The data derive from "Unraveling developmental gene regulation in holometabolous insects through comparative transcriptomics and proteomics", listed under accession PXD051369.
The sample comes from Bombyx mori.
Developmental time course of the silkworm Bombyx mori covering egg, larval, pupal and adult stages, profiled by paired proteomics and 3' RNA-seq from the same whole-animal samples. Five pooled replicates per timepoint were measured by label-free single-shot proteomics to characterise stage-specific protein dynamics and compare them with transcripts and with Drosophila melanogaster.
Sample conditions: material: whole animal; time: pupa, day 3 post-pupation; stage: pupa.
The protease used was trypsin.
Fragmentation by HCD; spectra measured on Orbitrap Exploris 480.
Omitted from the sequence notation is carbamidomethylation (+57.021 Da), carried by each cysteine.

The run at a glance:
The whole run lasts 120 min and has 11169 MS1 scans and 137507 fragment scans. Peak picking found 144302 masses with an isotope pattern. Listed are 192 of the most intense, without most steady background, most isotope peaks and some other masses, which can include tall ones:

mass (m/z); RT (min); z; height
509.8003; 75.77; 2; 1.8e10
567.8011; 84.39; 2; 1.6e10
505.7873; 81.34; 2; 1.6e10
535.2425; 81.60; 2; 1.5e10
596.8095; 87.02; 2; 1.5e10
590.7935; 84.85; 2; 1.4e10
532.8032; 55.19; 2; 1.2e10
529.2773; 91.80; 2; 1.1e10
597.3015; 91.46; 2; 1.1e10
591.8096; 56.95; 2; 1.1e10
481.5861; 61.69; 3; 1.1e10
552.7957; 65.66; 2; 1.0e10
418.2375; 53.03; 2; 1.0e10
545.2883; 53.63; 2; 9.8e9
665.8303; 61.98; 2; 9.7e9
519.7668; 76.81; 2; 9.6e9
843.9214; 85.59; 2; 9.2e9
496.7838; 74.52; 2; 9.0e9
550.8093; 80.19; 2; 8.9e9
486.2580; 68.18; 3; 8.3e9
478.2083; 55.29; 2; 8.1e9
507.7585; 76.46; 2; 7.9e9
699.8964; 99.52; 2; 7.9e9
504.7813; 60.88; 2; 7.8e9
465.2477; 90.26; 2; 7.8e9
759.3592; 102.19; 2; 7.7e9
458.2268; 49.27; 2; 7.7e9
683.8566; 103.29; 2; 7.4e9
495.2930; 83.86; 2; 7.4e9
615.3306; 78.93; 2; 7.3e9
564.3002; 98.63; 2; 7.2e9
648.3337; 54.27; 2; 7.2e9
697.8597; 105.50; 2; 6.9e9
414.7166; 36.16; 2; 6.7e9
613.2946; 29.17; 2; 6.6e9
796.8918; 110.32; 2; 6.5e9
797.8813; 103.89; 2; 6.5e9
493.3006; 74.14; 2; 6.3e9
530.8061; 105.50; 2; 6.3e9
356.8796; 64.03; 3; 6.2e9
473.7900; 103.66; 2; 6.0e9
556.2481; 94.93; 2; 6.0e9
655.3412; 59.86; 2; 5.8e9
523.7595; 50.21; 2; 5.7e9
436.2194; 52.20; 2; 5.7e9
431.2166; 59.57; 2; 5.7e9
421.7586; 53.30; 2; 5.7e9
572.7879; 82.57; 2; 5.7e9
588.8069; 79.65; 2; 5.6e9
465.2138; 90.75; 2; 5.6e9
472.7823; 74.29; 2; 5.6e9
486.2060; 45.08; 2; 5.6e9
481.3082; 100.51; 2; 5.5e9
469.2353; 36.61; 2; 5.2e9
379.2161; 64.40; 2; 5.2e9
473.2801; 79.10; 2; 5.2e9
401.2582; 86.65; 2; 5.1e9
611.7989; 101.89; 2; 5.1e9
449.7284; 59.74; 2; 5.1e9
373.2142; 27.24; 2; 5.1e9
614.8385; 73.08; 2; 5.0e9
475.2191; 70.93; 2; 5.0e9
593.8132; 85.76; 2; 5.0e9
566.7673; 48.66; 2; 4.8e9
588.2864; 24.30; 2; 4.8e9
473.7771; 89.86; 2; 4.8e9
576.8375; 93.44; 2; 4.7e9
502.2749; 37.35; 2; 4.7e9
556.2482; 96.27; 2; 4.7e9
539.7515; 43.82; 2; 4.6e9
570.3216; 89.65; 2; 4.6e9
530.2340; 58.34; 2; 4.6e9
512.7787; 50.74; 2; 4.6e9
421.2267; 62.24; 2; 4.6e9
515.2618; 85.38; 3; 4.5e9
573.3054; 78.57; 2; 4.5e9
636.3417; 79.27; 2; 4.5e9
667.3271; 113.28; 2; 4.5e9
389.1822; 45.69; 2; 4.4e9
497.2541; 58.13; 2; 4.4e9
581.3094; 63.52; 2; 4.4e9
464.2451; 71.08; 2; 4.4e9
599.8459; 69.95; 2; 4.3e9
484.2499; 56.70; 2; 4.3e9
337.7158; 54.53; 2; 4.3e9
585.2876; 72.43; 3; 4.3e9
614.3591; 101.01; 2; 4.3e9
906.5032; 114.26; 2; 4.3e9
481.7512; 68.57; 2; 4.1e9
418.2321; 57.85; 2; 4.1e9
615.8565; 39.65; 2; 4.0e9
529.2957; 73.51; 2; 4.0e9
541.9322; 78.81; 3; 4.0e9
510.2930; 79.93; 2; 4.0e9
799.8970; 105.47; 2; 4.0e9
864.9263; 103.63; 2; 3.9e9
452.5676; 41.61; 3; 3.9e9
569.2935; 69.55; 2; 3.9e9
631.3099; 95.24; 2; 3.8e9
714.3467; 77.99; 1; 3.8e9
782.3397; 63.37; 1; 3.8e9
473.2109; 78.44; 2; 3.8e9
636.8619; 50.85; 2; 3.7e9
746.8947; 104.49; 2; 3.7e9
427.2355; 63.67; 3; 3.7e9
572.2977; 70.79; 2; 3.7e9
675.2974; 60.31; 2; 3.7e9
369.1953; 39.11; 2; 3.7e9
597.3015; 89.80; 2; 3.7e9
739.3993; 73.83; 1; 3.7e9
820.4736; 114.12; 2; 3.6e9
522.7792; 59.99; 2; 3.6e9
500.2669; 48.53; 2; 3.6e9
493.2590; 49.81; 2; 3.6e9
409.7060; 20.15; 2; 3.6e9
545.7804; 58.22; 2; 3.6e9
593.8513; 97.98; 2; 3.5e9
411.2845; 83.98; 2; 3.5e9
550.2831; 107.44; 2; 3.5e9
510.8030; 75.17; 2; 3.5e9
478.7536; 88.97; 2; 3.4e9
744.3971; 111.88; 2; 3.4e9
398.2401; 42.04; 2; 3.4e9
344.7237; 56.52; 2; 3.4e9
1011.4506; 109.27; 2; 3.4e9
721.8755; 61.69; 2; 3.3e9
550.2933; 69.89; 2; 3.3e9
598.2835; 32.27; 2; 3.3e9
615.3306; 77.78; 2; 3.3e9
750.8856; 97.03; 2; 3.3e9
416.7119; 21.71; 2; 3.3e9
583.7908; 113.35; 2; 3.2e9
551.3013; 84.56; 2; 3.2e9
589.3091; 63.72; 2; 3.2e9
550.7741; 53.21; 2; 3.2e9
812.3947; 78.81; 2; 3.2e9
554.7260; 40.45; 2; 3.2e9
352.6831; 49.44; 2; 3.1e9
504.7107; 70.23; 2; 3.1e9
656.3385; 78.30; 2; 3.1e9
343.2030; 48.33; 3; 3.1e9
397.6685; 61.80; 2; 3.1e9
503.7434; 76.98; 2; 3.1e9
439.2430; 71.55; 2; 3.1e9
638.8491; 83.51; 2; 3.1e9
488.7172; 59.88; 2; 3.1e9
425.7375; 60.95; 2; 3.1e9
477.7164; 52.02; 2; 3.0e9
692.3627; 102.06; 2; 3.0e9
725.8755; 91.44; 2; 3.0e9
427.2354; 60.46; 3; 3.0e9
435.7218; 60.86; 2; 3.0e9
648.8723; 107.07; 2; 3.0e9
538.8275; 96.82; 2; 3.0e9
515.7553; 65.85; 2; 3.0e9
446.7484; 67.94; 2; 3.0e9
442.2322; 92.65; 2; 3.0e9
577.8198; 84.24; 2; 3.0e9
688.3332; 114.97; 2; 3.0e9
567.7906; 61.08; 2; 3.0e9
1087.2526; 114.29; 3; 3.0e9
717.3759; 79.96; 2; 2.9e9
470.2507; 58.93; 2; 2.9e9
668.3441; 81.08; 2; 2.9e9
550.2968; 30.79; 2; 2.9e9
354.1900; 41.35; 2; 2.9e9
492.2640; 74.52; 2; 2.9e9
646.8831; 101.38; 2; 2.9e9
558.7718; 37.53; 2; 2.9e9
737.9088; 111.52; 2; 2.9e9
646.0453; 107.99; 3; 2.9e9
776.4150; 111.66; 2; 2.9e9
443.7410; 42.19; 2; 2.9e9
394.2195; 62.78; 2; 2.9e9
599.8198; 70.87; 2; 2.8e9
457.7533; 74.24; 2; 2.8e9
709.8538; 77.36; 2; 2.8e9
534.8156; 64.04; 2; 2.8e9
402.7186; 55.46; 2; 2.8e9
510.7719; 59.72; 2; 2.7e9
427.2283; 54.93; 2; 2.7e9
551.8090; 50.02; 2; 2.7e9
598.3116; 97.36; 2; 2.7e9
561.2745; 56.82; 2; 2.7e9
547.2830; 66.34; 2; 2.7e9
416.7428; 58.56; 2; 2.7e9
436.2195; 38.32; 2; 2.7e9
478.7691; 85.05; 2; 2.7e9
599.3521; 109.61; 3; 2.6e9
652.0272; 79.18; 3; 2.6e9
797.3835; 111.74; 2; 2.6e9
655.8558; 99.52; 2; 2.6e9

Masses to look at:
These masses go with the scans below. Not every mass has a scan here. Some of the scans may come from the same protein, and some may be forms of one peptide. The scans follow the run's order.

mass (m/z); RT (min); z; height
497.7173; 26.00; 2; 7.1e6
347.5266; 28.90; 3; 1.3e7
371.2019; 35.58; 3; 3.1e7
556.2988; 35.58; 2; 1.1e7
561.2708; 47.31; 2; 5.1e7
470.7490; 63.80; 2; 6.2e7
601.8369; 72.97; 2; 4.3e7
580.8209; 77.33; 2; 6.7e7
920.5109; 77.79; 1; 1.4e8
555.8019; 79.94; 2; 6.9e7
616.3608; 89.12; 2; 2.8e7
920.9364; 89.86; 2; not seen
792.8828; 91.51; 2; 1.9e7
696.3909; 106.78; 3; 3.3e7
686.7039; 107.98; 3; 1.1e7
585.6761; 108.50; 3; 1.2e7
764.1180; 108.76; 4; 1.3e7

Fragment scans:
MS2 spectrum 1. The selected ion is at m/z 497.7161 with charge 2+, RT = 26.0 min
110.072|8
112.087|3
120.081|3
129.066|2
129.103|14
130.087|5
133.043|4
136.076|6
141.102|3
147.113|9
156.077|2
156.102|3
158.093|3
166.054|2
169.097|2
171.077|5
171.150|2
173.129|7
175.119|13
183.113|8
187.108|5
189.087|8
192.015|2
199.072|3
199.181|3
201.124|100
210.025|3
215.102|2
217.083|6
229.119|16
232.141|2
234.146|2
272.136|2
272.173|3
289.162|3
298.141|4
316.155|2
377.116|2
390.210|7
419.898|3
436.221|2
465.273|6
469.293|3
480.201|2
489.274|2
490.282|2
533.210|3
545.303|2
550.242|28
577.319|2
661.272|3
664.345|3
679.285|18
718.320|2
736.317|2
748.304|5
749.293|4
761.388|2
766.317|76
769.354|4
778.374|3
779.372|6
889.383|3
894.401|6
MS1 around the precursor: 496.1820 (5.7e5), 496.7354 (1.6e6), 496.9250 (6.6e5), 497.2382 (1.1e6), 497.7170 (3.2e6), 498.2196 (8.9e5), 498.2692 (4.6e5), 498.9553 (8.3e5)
Sequences that fit:
- DLSECTNR	near certain, 99%
Protein: Vitellogenin domain-containing protein (101743290, A0A8R2M810)
Peak identities:
* 112.087 = imm R-NH3
* 133.043 = imm C(cam)
* 158.093 = y1-NH3
* 175.119 = y1
* 189.087 = internal SE-CO
* 199.072 = internal SE-H2O
* 201.124 = a2
* 217.083 = internal SE
* 229.119 = b2
* 272.136 = y2-NH3
* 289.162 = y2
* 298.141 = b3-H2O
* 316.155 = b3
* 377.116 = internal SEC
* 390.210 = y3
* 533.210 = y4-NH3
* 550.242 = y4
* 661.272 = y5-H2O
* 679.285 = y5
* 748.304 = y6-H2O
* 749.293 = y6-NH3
* 766.317 = y6

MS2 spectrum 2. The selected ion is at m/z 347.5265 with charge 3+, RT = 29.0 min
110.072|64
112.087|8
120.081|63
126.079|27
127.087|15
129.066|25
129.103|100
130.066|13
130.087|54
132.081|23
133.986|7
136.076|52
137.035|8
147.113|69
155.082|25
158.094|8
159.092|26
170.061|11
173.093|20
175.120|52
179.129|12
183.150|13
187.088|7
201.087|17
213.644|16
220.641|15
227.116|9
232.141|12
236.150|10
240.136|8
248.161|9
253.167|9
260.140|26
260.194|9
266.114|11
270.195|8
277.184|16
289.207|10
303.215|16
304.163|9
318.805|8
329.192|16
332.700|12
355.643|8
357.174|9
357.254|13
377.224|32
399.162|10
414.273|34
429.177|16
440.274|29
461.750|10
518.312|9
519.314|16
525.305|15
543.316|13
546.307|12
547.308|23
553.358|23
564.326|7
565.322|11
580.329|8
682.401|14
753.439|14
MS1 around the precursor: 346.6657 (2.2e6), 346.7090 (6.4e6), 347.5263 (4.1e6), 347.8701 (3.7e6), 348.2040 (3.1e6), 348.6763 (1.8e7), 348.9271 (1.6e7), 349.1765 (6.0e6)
Sequences that fit:
- TWAEIHKR	near certain, 99%
Protein: Vitellogenin domain-containing protein (101743290, A0A8R2M810)
Peak identities:
* 110.072 = imm H
* 112.087 = imm R-NH3
* 158.094 = y1-NH3
* 159.092 = imm W
* 175.120 = y1
* 220.641 = y3^2
* 260.140 = a2
* 277.184 = y4^2
* 303.215 = y2
* 332.700 = y5-H2O^2
* 377.224 = y6^2
* 440.274 = y3
* 461.750 = y7-NH3^2
* 553.358 = y4
* 682.401 = y5
* 753.439 = y6

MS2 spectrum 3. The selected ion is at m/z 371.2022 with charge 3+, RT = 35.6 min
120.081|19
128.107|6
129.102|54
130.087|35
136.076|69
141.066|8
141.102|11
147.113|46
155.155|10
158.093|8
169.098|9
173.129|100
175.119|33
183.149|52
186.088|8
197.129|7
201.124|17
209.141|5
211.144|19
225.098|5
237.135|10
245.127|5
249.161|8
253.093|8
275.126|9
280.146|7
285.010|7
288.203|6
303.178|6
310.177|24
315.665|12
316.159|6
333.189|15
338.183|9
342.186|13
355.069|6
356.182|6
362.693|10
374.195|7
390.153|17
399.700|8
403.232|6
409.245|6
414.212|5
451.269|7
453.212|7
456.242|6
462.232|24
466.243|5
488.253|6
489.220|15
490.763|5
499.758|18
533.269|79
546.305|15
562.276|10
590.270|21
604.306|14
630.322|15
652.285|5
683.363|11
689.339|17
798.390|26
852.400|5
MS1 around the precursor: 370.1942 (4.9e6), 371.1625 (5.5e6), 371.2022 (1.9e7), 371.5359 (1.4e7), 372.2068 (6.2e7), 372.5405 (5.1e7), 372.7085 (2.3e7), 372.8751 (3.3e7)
Sequences that fit:
- ISIDHHVYK	near certain, 99%
Protein: Vitellogenin domain-containing protein (101743290, A0A8R2M810)
Peak identities:
* 129.102 = y1-H2O
* 130.087 = y1-NH3
* 136.076 = imm Y
* 147.113 = y1
* 173.129 = a2
* 201.124 = b2
* 310.177 = y2
* 342.186 = y5^2
* 374.195 = internal HHV
* 390.153 = internal DHH
* 399.700 = y6^2
* 409.245 = y3
* 453.212 = internal SIDH
* 456.242 = y7^2
* 489.220 = internal DHHV
* 499.758 = y8^2
* 546.305 = y4
* 683.363 = y5
* 798.390 = y6

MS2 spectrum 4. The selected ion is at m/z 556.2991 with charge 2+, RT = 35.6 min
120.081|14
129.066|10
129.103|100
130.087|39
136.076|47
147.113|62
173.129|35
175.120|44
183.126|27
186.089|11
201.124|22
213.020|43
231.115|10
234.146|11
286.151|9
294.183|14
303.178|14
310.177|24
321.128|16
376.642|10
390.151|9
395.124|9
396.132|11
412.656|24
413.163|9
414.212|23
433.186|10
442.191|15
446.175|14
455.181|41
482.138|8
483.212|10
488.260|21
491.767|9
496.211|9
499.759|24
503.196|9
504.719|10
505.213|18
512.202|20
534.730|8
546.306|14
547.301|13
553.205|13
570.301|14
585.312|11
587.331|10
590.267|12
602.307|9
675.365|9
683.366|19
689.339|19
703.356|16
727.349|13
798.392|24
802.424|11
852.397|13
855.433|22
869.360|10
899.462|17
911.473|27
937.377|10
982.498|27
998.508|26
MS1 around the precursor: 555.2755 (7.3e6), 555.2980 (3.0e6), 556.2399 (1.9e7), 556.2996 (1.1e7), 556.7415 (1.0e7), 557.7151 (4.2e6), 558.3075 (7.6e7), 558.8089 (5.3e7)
Same neutral mass as scan 3, in a different charge state and at about the same time. The peaks in common include scan 3's b2, y1, y2, y4, y5, y6 and y8^2.
Sequences that fit:
- ISIDHHVYK	near certain, 99%
Protein: Vitellogenin domain-containing protein (101743290, A0A8R2M810)
Peak identities:
* 129.103 = y1-H2O
* 130.087 = y1-NH3
* 136.076 = imm Y
* 147.113 = y1
* 173.129 = a2
* 201.124 = b2
* 310.177 = y2
* 390.151 = internal DHH
* 499.759 = y8^2
* 546.306 = y4
* 683.366 = y5
* 703.356 = b6
* 798.392 = y6
* 802.424 = b7
* 911.473 = y7
* 998.508 = y8

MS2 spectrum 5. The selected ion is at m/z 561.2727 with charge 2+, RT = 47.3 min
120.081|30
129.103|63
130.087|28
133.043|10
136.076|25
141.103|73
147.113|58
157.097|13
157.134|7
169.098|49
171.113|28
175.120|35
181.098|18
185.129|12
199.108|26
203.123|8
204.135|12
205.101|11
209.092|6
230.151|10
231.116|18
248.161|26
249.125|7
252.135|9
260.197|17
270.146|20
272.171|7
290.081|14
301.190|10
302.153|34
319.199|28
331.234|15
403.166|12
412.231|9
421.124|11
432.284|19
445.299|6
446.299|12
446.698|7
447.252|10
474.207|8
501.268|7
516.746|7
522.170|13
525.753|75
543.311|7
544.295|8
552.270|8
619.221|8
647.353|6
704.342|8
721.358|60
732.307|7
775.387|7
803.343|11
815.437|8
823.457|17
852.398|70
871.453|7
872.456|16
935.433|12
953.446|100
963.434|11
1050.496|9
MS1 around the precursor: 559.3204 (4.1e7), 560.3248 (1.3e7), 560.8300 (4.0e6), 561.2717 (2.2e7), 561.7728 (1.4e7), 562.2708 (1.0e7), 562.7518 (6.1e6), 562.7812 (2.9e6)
Sequences that fit:
- APTMCEIATK	near certain, 99%
Protein: Vitellogenin domain-containing protein (101743290, A0A8R2M810)
Peak identities:
* 129.103 = y1-H2O
* 130.087 = y1-NH3
* 133.043 = imm C(cam)
* 141.103 = a2
* 147.113 = y1
* 157.134 = internal IA-CO
* 169.098 = b2
* 171.113 = internal PT-CO
* 181.098 = internal PT-H2O
* 185.129 = internal IA
* 199.108 = internal PT
* 230.151 = y2-H2O
* 248.161 = y2
* 252.135 = b3-H2O
* 270.146 = b3
* 290.081 = internal CE
* 301.190 = y3-H2O
* 319.199 = y3
* 403.166 = internal CEI
* 421.124 = internal MCE
* 432.284 = y4
* 474.207 = internal CEIA
* 516.746 = y9-H2O^2
* 522.170 = internal TMCE
* 525.753 = y9^2
* 543.311 = y5-H2O
* 544.295 = y5-NH3
* 552.270 = p-H2O^2
* 619.221 = internal PTMCE
* 721.358 = y6
* 732.307 = internal PTMCEI
* 803.343 = b7
* 852.398 = y7
* 935.433 = y8-H2O
* 953.446 = y8
* 1050.496 = y9

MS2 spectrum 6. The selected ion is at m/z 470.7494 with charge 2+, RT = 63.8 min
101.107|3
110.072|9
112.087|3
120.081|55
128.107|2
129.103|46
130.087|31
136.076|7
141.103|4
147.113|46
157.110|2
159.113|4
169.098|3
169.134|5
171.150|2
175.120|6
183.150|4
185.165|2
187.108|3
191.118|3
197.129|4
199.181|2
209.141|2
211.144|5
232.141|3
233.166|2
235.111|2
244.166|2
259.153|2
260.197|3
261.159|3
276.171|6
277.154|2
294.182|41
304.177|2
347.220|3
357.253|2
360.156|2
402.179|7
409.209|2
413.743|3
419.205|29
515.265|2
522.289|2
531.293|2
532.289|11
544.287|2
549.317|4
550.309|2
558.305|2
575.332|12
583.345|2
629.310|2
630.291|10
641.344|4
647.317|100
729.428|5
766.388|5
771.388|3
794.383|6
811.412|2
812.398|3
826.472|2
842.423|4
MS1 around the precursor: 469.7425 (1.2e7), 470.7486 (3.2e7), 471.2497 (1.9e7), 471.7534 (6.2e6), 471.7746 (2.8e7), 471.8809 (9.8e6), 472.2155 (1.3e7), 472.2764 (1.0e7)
Sequences that fit:
- RFDIDFK	near certain, 99%
Protein: Vitellogenin domain-containing protein (101743290, A0A8R2M810)
Peak identities:
* 101.107 = imm K
* 112.087 = imm R-NH3
* 120.081 = imm F
* 129.103 = y1-H2O
* 130.087 = y1-NH3
* 147.113 = y1
* 276.171 = y2-H2O
* 277.154 = y2-NH3
* 294.182 = y2
* 304.177 = b2
* 402.179 = b3-NH3
* 409.209 = y3
* 419.205 = b3
* 515.265 = b4-NH3
* 522.289 = y4
* 532.289 = b4
* 629.310 = b5-H2O
* 630.291 = b5-NH3
* 647.317 = b5
* 766.388 = a6
* 794.383 = b6

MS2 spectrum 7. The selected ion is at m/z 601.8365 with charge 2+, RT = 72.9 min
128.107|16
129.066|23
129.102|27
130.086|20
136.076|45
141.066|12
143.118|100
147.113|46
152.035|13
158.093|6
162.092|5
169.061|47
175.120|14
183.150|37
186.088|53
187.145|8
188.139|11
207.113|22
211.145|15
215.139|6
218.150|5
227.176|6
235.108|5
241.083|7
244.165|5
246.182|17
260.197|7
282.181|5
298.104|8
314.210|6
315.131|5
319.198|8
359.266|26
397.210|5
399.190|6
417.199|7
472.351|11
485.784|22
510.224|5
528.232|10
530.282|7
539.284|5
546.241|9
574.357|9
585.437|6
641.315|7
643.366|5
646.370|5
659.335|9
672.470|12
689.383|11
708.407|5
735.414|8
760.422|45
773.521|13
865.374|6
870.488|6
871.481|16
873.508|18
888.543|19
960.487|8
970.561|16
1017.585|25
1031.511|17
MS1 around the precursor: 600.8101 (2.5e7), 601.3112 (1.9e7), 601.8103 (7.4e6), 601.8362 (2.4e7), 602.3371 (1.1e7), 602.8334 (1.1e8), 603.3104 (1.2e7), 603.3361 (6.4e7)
Sequences that fit:
- GQEDTSLILVK	near certain, 99%
Protein: Vitellogenin domain-containing protein (101743290, A0A8R2M810)
Peak identities:
* 129.102 = y1-H2O
* 130.086 = y1-NH3
* 147.113 = y1
* 158.093 = a2
* 169.061 = b2-NH3
* 186.088 = b2
* 246.182 = y2
* 298.104 = b3-NH3
* 314.210 = internal SLI
* 315.131 = b3
* 359.266 = y3
* 417.199 = internal DTSL
* 472.351 = y4
* 585.437 = y5
* 672.470 = y6
* 773.521 = y7
* 888.543 = y8
* 1017.585 = y9

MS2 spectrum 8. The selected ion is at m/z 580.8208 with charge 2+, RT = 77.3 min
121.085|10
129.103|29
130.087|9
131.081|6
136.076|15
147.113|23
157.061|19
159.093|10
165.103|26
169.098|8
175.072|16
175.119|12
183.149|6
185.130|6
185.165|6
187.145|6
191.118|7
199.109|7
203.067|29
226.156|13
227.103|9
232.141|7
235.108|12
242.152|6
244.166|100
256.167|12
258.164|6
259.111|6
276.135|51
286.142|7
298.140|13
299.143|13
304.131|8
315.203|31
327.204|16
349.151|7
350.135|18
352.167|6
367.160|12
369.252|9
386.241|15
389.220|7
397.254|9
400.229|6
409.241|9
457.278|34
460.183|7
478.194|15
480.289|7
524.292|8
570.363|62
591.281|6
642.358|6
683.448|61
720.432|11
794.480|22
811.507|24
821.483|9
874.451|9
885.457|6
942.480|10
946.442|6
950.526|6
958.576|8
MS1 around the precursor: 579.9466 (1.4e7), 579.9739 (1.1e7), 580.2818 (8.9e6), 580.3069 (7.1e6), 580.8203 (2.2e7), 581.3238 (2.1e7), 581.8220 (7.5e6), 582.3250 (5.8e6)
Sequences that fit:
- SDFQIIAAAPK	near certain, 99%
Protein: Vitellogenin domain-containing protein (101743290, A0A8R2M810)
Peak identities:
* 129.103 = y1-H2O
* 130.087 = y1-NH3
* 147.113 = y1
* 169.098 = internal AP
* 175.072 = a2
* 185.130 = internal IA
* 203.067 = b2
* 226.156 = y2-H2O
* 242.152 = internal QI
* 244.166 = y2
* 256.167 = internal IAA
* 315.203 = y3
* 327.204 = internal IAAA
* 350.135 = b3
* 369.252 = internal IIAA
* 386.241 = y4
* 389.220 = internal FQI
* 457.278 = y5
* 460.183 = b4-H2O
* 478.194 = b4
* 570.363 = y6
* 591.281 = b5
* 683.448 = y7
* 794.480 = y8-NH3
* 811.507 = y8
* 958.576 = y9
Probably mixed in: AFGGWIEPQR, 2+, precursor 580.79. Ions: y1 175.119, b3 276.135, y3 400.229, y5 642.358, y7 885.457, y8 942.480

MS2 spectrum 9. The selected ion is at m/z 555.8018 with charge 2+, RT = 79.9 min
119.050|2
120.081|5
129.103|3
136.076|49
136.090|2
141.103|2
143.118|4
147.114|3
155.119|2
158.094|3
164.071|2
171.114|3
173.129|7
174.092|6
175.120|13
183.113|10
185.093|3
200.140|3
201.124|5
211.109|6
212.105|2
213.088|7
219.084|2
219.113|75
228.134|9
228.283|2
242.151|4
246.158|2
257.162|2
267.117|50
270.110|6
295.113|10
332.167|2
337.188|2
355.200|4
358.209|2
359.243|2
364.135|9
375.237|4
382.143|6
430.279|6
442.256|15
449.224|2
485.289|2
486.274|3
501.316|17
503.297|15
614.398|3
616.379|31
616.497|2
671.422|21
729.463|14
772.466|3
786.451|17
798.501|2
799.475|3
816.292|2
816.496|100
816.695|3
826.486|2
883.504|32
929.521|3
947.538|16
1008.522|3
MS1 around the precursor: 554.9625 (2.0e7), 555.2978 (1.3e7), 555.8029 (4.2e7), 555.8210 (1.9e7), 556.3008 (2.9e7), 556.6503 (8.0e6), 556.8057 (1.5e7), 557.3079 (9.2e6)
Sequences that fit:
- YMSILQTVR	near certain, 99%
Protein: Vitellogenin domain-containing protein (101743290, A0A8R2M810)
Peak identities:
* 136.076 = imm Y
* 158.094 = y1-NH3
* 173.129 = internal SI-CO
* 175.120 = y1
* 183.113 = internal SI-H2O
* 201.124 = internal SI
* 242.151 = internal LQ
* 257.162 = y2-NH3
* 267.117 = a2
* 295.113 = b2
* 332.167 = internal MSI
* 358.209 = y3-NH3
* 364.135 = b3-H2O
* 375.237 = y3
* 382.143 = b3
* 485.289 = y4-H2O
* 486.274 = y4-NH3
* 503.297 = y4
* 616.379 = y5
* 729.463 = y6
* 799.475 = y7-NH3
* 816.496 = y7
* 929.521 = y8-H2O
* 947.538 = y8

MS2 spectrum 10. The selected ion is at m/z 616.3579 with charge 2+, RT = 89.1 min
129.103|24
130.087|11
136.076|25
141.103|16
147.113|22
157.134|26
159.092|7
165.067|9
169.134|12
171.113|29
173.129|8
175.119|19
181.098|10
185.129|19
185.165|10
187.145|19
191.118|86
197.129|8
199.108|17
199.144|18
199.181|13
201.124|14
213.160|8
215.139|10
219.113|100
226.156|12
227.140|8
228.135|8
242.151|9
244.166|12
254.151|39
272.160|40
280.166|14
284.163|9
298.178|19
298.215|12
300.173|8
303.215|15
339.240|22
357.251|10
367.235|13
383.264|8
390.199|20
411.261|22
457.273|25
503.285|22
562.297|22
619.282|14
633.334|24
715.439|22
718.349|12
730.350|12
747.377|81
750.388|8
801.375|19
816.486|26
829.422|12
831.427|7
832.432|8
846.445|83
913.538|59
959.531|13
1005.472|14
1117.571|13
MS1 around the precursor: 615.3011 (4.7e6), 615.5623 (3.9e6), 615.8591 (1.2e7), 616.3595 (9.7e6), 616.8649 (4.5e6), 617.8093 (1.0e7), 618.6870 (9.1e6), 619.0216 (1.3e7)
Sequences that fit:
- AILALLQNTM[Oxidation]K	very likely, 90%
Protein: Vitellogenin domain-containing protein (101743290, A0A8R2M810)
Peak identities:
* 129.103 = y1-H2O
* 130.087 = y1-NH3
* 147.113 = y1
* 157.134 = a2
* 185.129 = b2
* 298.215 = b3
* 619.282 = y5-H2O
* 750.388 = y6
* 846.445 = y7-NH3

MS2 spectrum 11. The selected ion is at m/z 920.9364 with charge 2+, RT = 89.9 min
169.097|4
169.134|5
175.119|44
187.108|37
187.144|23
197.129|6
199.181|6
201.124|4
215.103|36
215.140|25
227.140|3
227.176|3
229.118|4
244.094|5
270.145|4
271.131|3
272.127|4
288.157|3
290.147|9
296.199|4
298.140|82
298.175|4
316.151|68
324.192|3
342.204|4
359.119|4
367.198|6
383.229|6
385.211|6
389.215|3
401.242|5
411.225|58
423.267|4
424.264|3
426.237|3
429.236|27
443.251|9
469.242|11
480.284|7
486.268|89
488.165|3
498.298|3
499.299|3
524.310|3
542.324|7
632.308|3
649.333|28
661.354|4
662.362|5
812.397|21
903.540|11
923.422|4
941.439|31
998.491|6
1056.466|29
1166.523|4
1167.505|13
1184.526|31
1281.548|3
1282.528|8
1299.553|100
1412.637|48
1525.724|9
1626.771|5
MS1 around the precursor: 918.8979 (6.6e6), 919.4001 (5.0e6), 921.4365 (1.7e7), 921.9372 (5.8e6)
Sequences that fit:
- DVTLIDQDEYYPVDR	near certain, 99%
Protein: Vitellogenin domain-containing protein (101743290, A0A8R2M810)
Peak identities:
* 169.134 = internal PV-CO
* 175.119 = y1
* 187.108 = a2
* 187.144 = internal TL-CO
* 197.129 = internal PV
* 199.181 = internal LI-CO
* 201.124 = internal VT
* 215.103 = b2
* 215.140 = internal TL
* 227.176 = internal LI
* 229.118 = internal ID
* 244.094 = internal DQ
* 288.157 = a3
* 290.147 = y2
* 298.140 = b3-H2O
* 316.151 = b3
* 342.204 = internal LID
* 359.119 = internal DQD
* 389.215 = y3
* 401.242 = a4
* 411.225 = b4-H2O
* 429.236 = b4
* 443.251 = internal TLID
* 469.242 = y4-NH3
* 486.268 = y4
* 488.165 = internal DQDE
* 524.310 = b5-H2O
* 542.324 = b5
* 632.308 = y5-NH3
* 649.333 = y5
* 812.397 = y6
* 923.422 = y7-H2O
* 941.439 = y7
* 1056.466 = y8
* 1166.523 = y9-H2O
* 1167.505 = y9-NH3
* 1184.526 = y9
* 1281.548 = y10-H2O
* 1282.528 = y10-NH3
* 1299.553 = y10
* 1412.637 = y11
* 1525.724 = y12
* 1626.771 = y13

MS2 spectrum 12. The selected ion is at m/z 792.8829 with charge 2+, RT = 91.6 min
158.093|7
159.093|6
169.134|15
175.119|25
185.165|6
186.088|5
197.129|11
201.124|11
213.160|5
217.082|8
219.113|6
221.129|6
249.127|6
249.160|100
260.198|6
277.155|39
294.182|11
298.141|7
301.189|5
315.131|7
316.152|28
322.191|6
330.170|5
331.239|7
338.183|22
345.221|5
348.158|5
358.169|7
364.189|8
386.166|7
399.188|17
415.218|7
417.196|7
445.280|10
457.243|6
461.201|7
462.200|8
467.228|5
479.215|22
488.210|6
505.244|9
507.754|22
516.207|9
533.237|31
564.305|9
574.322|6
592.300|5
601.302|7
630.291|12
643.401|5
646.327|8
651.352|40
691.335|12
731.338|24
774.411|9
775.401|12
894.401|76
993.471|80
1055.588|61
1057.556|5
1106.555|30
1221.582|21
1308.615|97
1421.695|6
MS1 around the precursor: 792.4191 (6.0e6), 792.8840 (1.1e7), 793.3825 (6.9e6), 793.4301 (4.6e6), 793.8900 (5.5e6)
Sequences that fit:
- YLSDIVYTYEYR	near certain, 99%
Protein: Vitellogenin domain-containing protein (101743290, A0A8R2M810)
Peak identities:
* 158.093 = y1-NH3
* 175.119 = y1
* 185.165 = internal IV-CO
* 201.124 = internal LS
* 213.160 = internal IV
* 249.160 = a2
* 277.155 = b2
* 298.141 = internal LSD-H2O
* 316.152 = internal LSD
* 338.183 = y2
* 364.189 = b3
* 415.218 = internal SDIV
* 461.201 = b4-H2O
* 467.228 = y3
* 479.215 = b4
* 564.305 = a5
* 592.300 = b5
* 630.291 = y4
* 731.338 = y5
* 894.401 = y6
* 993.471 = y7
* 1106.555 = y8
* 1221.582 = y9
* 1308.615 = y10
* 1421.695 = y11

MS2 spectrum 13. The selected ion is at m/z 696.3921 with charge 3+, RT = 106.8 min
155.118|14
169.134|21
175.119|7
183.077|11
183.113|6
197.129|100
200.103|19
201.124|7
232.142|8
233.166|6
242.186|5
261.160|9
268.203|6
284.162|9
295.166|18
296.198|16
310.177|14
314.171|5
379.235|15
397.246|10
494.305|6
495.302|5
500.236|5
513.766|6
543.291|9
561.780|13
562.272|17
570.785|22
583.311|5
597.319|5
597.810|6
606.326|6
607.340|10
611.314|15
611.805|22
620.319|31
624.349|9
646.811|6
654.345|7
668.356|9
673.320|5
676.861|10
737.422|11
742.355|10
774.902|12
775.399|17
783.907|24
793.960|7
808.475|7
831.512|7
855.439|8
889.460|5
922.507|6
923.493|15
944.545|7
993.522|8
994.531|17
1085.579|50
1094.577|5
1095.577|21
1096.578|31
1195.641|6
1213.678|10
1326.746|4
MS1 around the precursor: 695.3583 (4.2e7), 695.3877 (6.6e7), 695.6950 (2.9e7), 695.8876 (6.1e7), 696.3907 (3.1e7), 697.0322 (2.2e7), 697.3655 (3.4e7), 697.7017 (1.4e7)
Sequences that fit:
- AQTSILFIKPCEGLLQLR	very likely, 90%
Protein: Vitellogenin domain-containing protein (101743290, A0A8R2M810)
Peak identities:
* 175.119 = y1
* 183.077 = b2-NH3
* 200.103 = b2
* 543.291 = y9^2
* 597.319 = b6-NH3
* 607.340 = y10^2
* 737.422 = y12^2
* 793.960 = y13^2
* 944.545 = y16^2
* 1085.579 = y9
* 1213.678 = y10
* 1326.746 = y11

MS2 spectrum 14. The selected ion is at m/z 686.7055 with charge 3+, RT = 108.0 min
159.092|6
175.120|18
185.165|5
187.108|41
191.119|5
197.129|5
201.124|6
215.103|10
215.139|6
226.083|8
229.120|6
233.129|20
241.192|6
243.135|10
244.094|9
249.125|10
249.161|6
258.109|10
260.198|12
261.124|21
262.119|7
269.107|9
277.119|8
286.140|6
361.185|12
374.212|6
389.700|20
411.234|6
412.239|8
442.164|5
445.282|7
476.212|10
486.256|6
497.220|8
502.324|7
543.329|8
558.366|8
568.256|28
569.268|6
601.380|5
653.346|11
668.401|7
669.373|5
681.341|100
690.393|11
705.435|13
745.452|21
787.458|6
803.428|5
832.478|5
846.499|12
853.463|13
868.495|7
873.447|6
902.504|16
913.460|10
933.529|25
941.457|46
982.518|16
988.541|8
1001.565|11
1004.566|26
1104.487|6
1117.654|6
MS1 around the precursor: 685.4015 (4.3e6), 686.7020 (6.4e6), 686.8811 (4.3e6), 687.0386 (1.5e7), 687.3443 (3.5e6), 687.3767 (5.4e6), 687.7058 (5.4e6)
Sequences that fit:
- HMLDALPYIASTGSVELIK	near certain, 99%
Protein: Vitellogenin domain-containing protein (101743290, A0A8R2M810)
Peak identities:
* 187.108 = internal SV
* 201.124 = internal LD-CO
* 215.139 = internal EL-CO
* 229.120 = internal LD
* 233.129 = internal PY-CO
* 243.135 = internal EL
* 260.198 = y2
* 261.124 = internal PY
* 269.107 = b2
* 389.700 = b7^2
* 497.220 = b4
* 502.324 = y4
* 568.256 = b5
* 653.346 = a6
* 681.341 = b6
* 745.452 = y7
* 846.499 = y8
* 913.460 = a8
* 933.529 = y9
* 941.457 = b8
* 1004.566 = y10
* 1117.654 = y11

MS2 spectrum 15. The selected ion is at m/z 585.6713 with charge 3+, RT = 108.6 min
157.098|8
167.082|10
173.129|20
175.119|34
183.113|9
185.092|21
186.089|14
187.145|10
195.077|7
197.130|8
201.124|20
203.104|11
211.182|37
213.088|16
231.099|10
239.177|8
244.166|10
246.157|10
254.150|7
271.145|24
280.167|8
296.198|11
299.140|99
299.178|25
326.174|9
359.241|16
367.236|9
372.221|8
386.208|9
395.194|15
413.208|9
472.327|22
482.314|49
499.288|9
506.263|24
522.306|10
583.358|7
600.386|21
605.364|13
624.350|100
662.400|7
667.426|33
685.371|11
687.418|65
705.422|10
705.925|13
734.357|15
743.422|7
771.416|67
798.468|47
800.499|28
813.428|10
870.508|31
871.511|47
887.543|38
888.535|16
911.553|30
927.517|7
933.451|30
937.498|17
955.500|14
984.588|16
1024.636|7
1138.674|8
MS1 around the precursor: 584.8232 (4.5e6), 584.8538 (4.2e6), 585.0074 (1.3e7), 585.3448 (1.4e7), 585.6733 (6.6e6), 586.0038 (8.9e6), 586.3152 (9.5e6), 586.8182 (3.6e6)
Sequences that fit:
- AARPLDFPSLSQLLAR	near certain, 99%
Protein: Vitellogenin domain-containing protein (101743290, A0A8R2M810)
Peak identities:
* 175.119 = y1
* 246.157 = y2
* 326.174 = internal PLD
* 359.241 = y3
* 386.208 = b7^2
* 472.327 = y4
* 583.358 = y5-NH3
* 600.386 = y5
* 624.350 = b6
* 687.418 = y6
* 743.422 = a7
* 771.416 = b7
* 800.499 = y7
* 870.508 = y8-NH3
* 887.543 = y8
* 937.498 = b9-H2O
* 955.500 = b9
* 984.588 = y9
Probably mixed in: ETISLANLIMGKPPLR, 3+, precursor 585.01. Ions: b2 231.099, y4 482.314, y6 667.426, y7 798.468, y8 911.553, y9 1024.636, y10 1138.674

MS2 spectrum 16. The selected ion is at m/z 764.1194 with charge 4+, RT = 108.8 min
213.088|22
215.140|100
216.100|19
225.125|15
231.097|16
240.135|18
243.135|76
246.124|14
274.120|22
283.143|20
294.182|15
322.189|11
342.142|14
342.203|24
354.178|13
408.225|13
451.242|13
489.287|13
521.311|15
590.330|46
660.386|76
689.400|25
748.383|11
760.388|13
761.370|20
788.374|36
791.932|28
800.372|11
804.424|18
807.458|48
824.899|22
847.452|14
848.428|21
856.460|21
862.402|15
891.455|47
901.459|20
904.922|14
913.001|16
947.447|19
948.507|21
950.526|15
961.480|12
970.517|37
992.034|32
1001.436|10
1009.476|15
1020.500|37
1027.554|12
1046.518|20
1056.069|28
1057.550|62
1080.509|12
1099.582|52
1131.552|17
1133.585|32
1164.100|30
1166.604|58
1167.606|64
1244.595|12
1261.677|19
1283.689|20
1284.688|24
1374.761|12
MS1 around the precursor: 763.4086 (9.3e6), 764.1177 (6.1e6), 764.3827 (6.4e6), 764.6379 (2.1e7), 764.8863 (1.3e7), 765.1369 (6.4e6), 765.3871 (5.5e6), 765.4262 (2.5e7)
Sequences that fit:
- FAFHDGLITEICPDEKEEDWVLNFK picked at isotope +1	very likely, 90%
Protein: Vitellogenin domain-containing protein (101743290, A0A8R2M810)
Peak identities:
* 294.182 = y2
* 408.225 = y3
* 521.311 = y4
* 788.374 = b7
* 824.899 = y13^2
* 901.459 = b8
* 904.922 = y14^2
* 1131.552 = b10

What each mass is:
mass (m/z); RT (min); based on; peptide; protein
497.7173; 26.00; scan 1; DLSECTNR; Vitellogenin domain-containing protein (A0A8R2M810)
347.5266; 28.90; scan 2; TWAEIHKR; Vitellogenin domain-containing protein (A0A8R2M810)
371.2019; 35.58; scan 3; ISIDHHVYK; Vitellogenin domain-containing protein (A0A8R2M810)
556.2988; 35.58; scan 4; ISIDHHVYK; Vitellogenin domain-containing protein (A0A8R2M810)
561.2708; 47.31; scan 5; APTMCEIATK; Vitellogenin domain-containing protein (A0A8R2M810)
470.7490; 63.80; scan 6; RFDIDFK; Vitellogenin domain-containing protein (A0A8R2M810)
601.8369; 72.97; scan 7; GQEDTSLILVK; Vitellogenin domain-containing protein (A0A8R2M810)
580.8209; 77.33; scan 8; SDFQIIAAAPK; Vitellogenin domain-containing protein (A0A8R2M810)
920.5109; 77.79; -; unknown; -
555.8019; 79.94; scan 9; YMSILQTVR; Vitellogenin domain-containing protein (A0A8R2M810)
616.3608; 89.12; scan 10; AILALLQNTM[Oxidation]K; Vitellogenin domain-containing protein (A0A8R2M810)
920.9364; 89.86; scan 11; DVTLIDQDEYYPVDR; Vitellogenin domain-containing protein (A0A8R2M810)
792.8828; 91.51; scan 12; YLSDIVYTYEYR; Vitellogenin domain-containing protein (A0A8R2M810)
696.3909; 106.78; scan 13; AQTSILFIKPCEGLLQLR; Vitellogenin domain-containing protein (A0A8R2M810)
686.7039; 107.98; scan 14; HMLDALPYIASTGSVELIK; Vitellogenin domain-containing protein (A0A8R2M810)
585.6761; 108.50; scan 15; AARPLDFPSLSQLLAR; Vitellogenin domain-containing protein (A0A8R2M810)
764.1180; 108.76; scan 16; FAFHDGLITEICPDEKEEDWVLNFK picked at isotope +1; Vitellogenin domain-containing protein (A0A8R2M810)

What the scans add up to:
- Scans 1, 2, 3, 4, 5, 6, 7, 8, 9, 10, 11, 12, 13, 14, 15 and 16: 15 peptides of Vitellogenin domain-containing protein (101743290, A0A8R2M810). These scans cover residues 42-53, 74-106, 121-145, 147-164, 182-192, 195-202, 205-213, 234-242, 279-297 and 359-403 of its 4169 residues.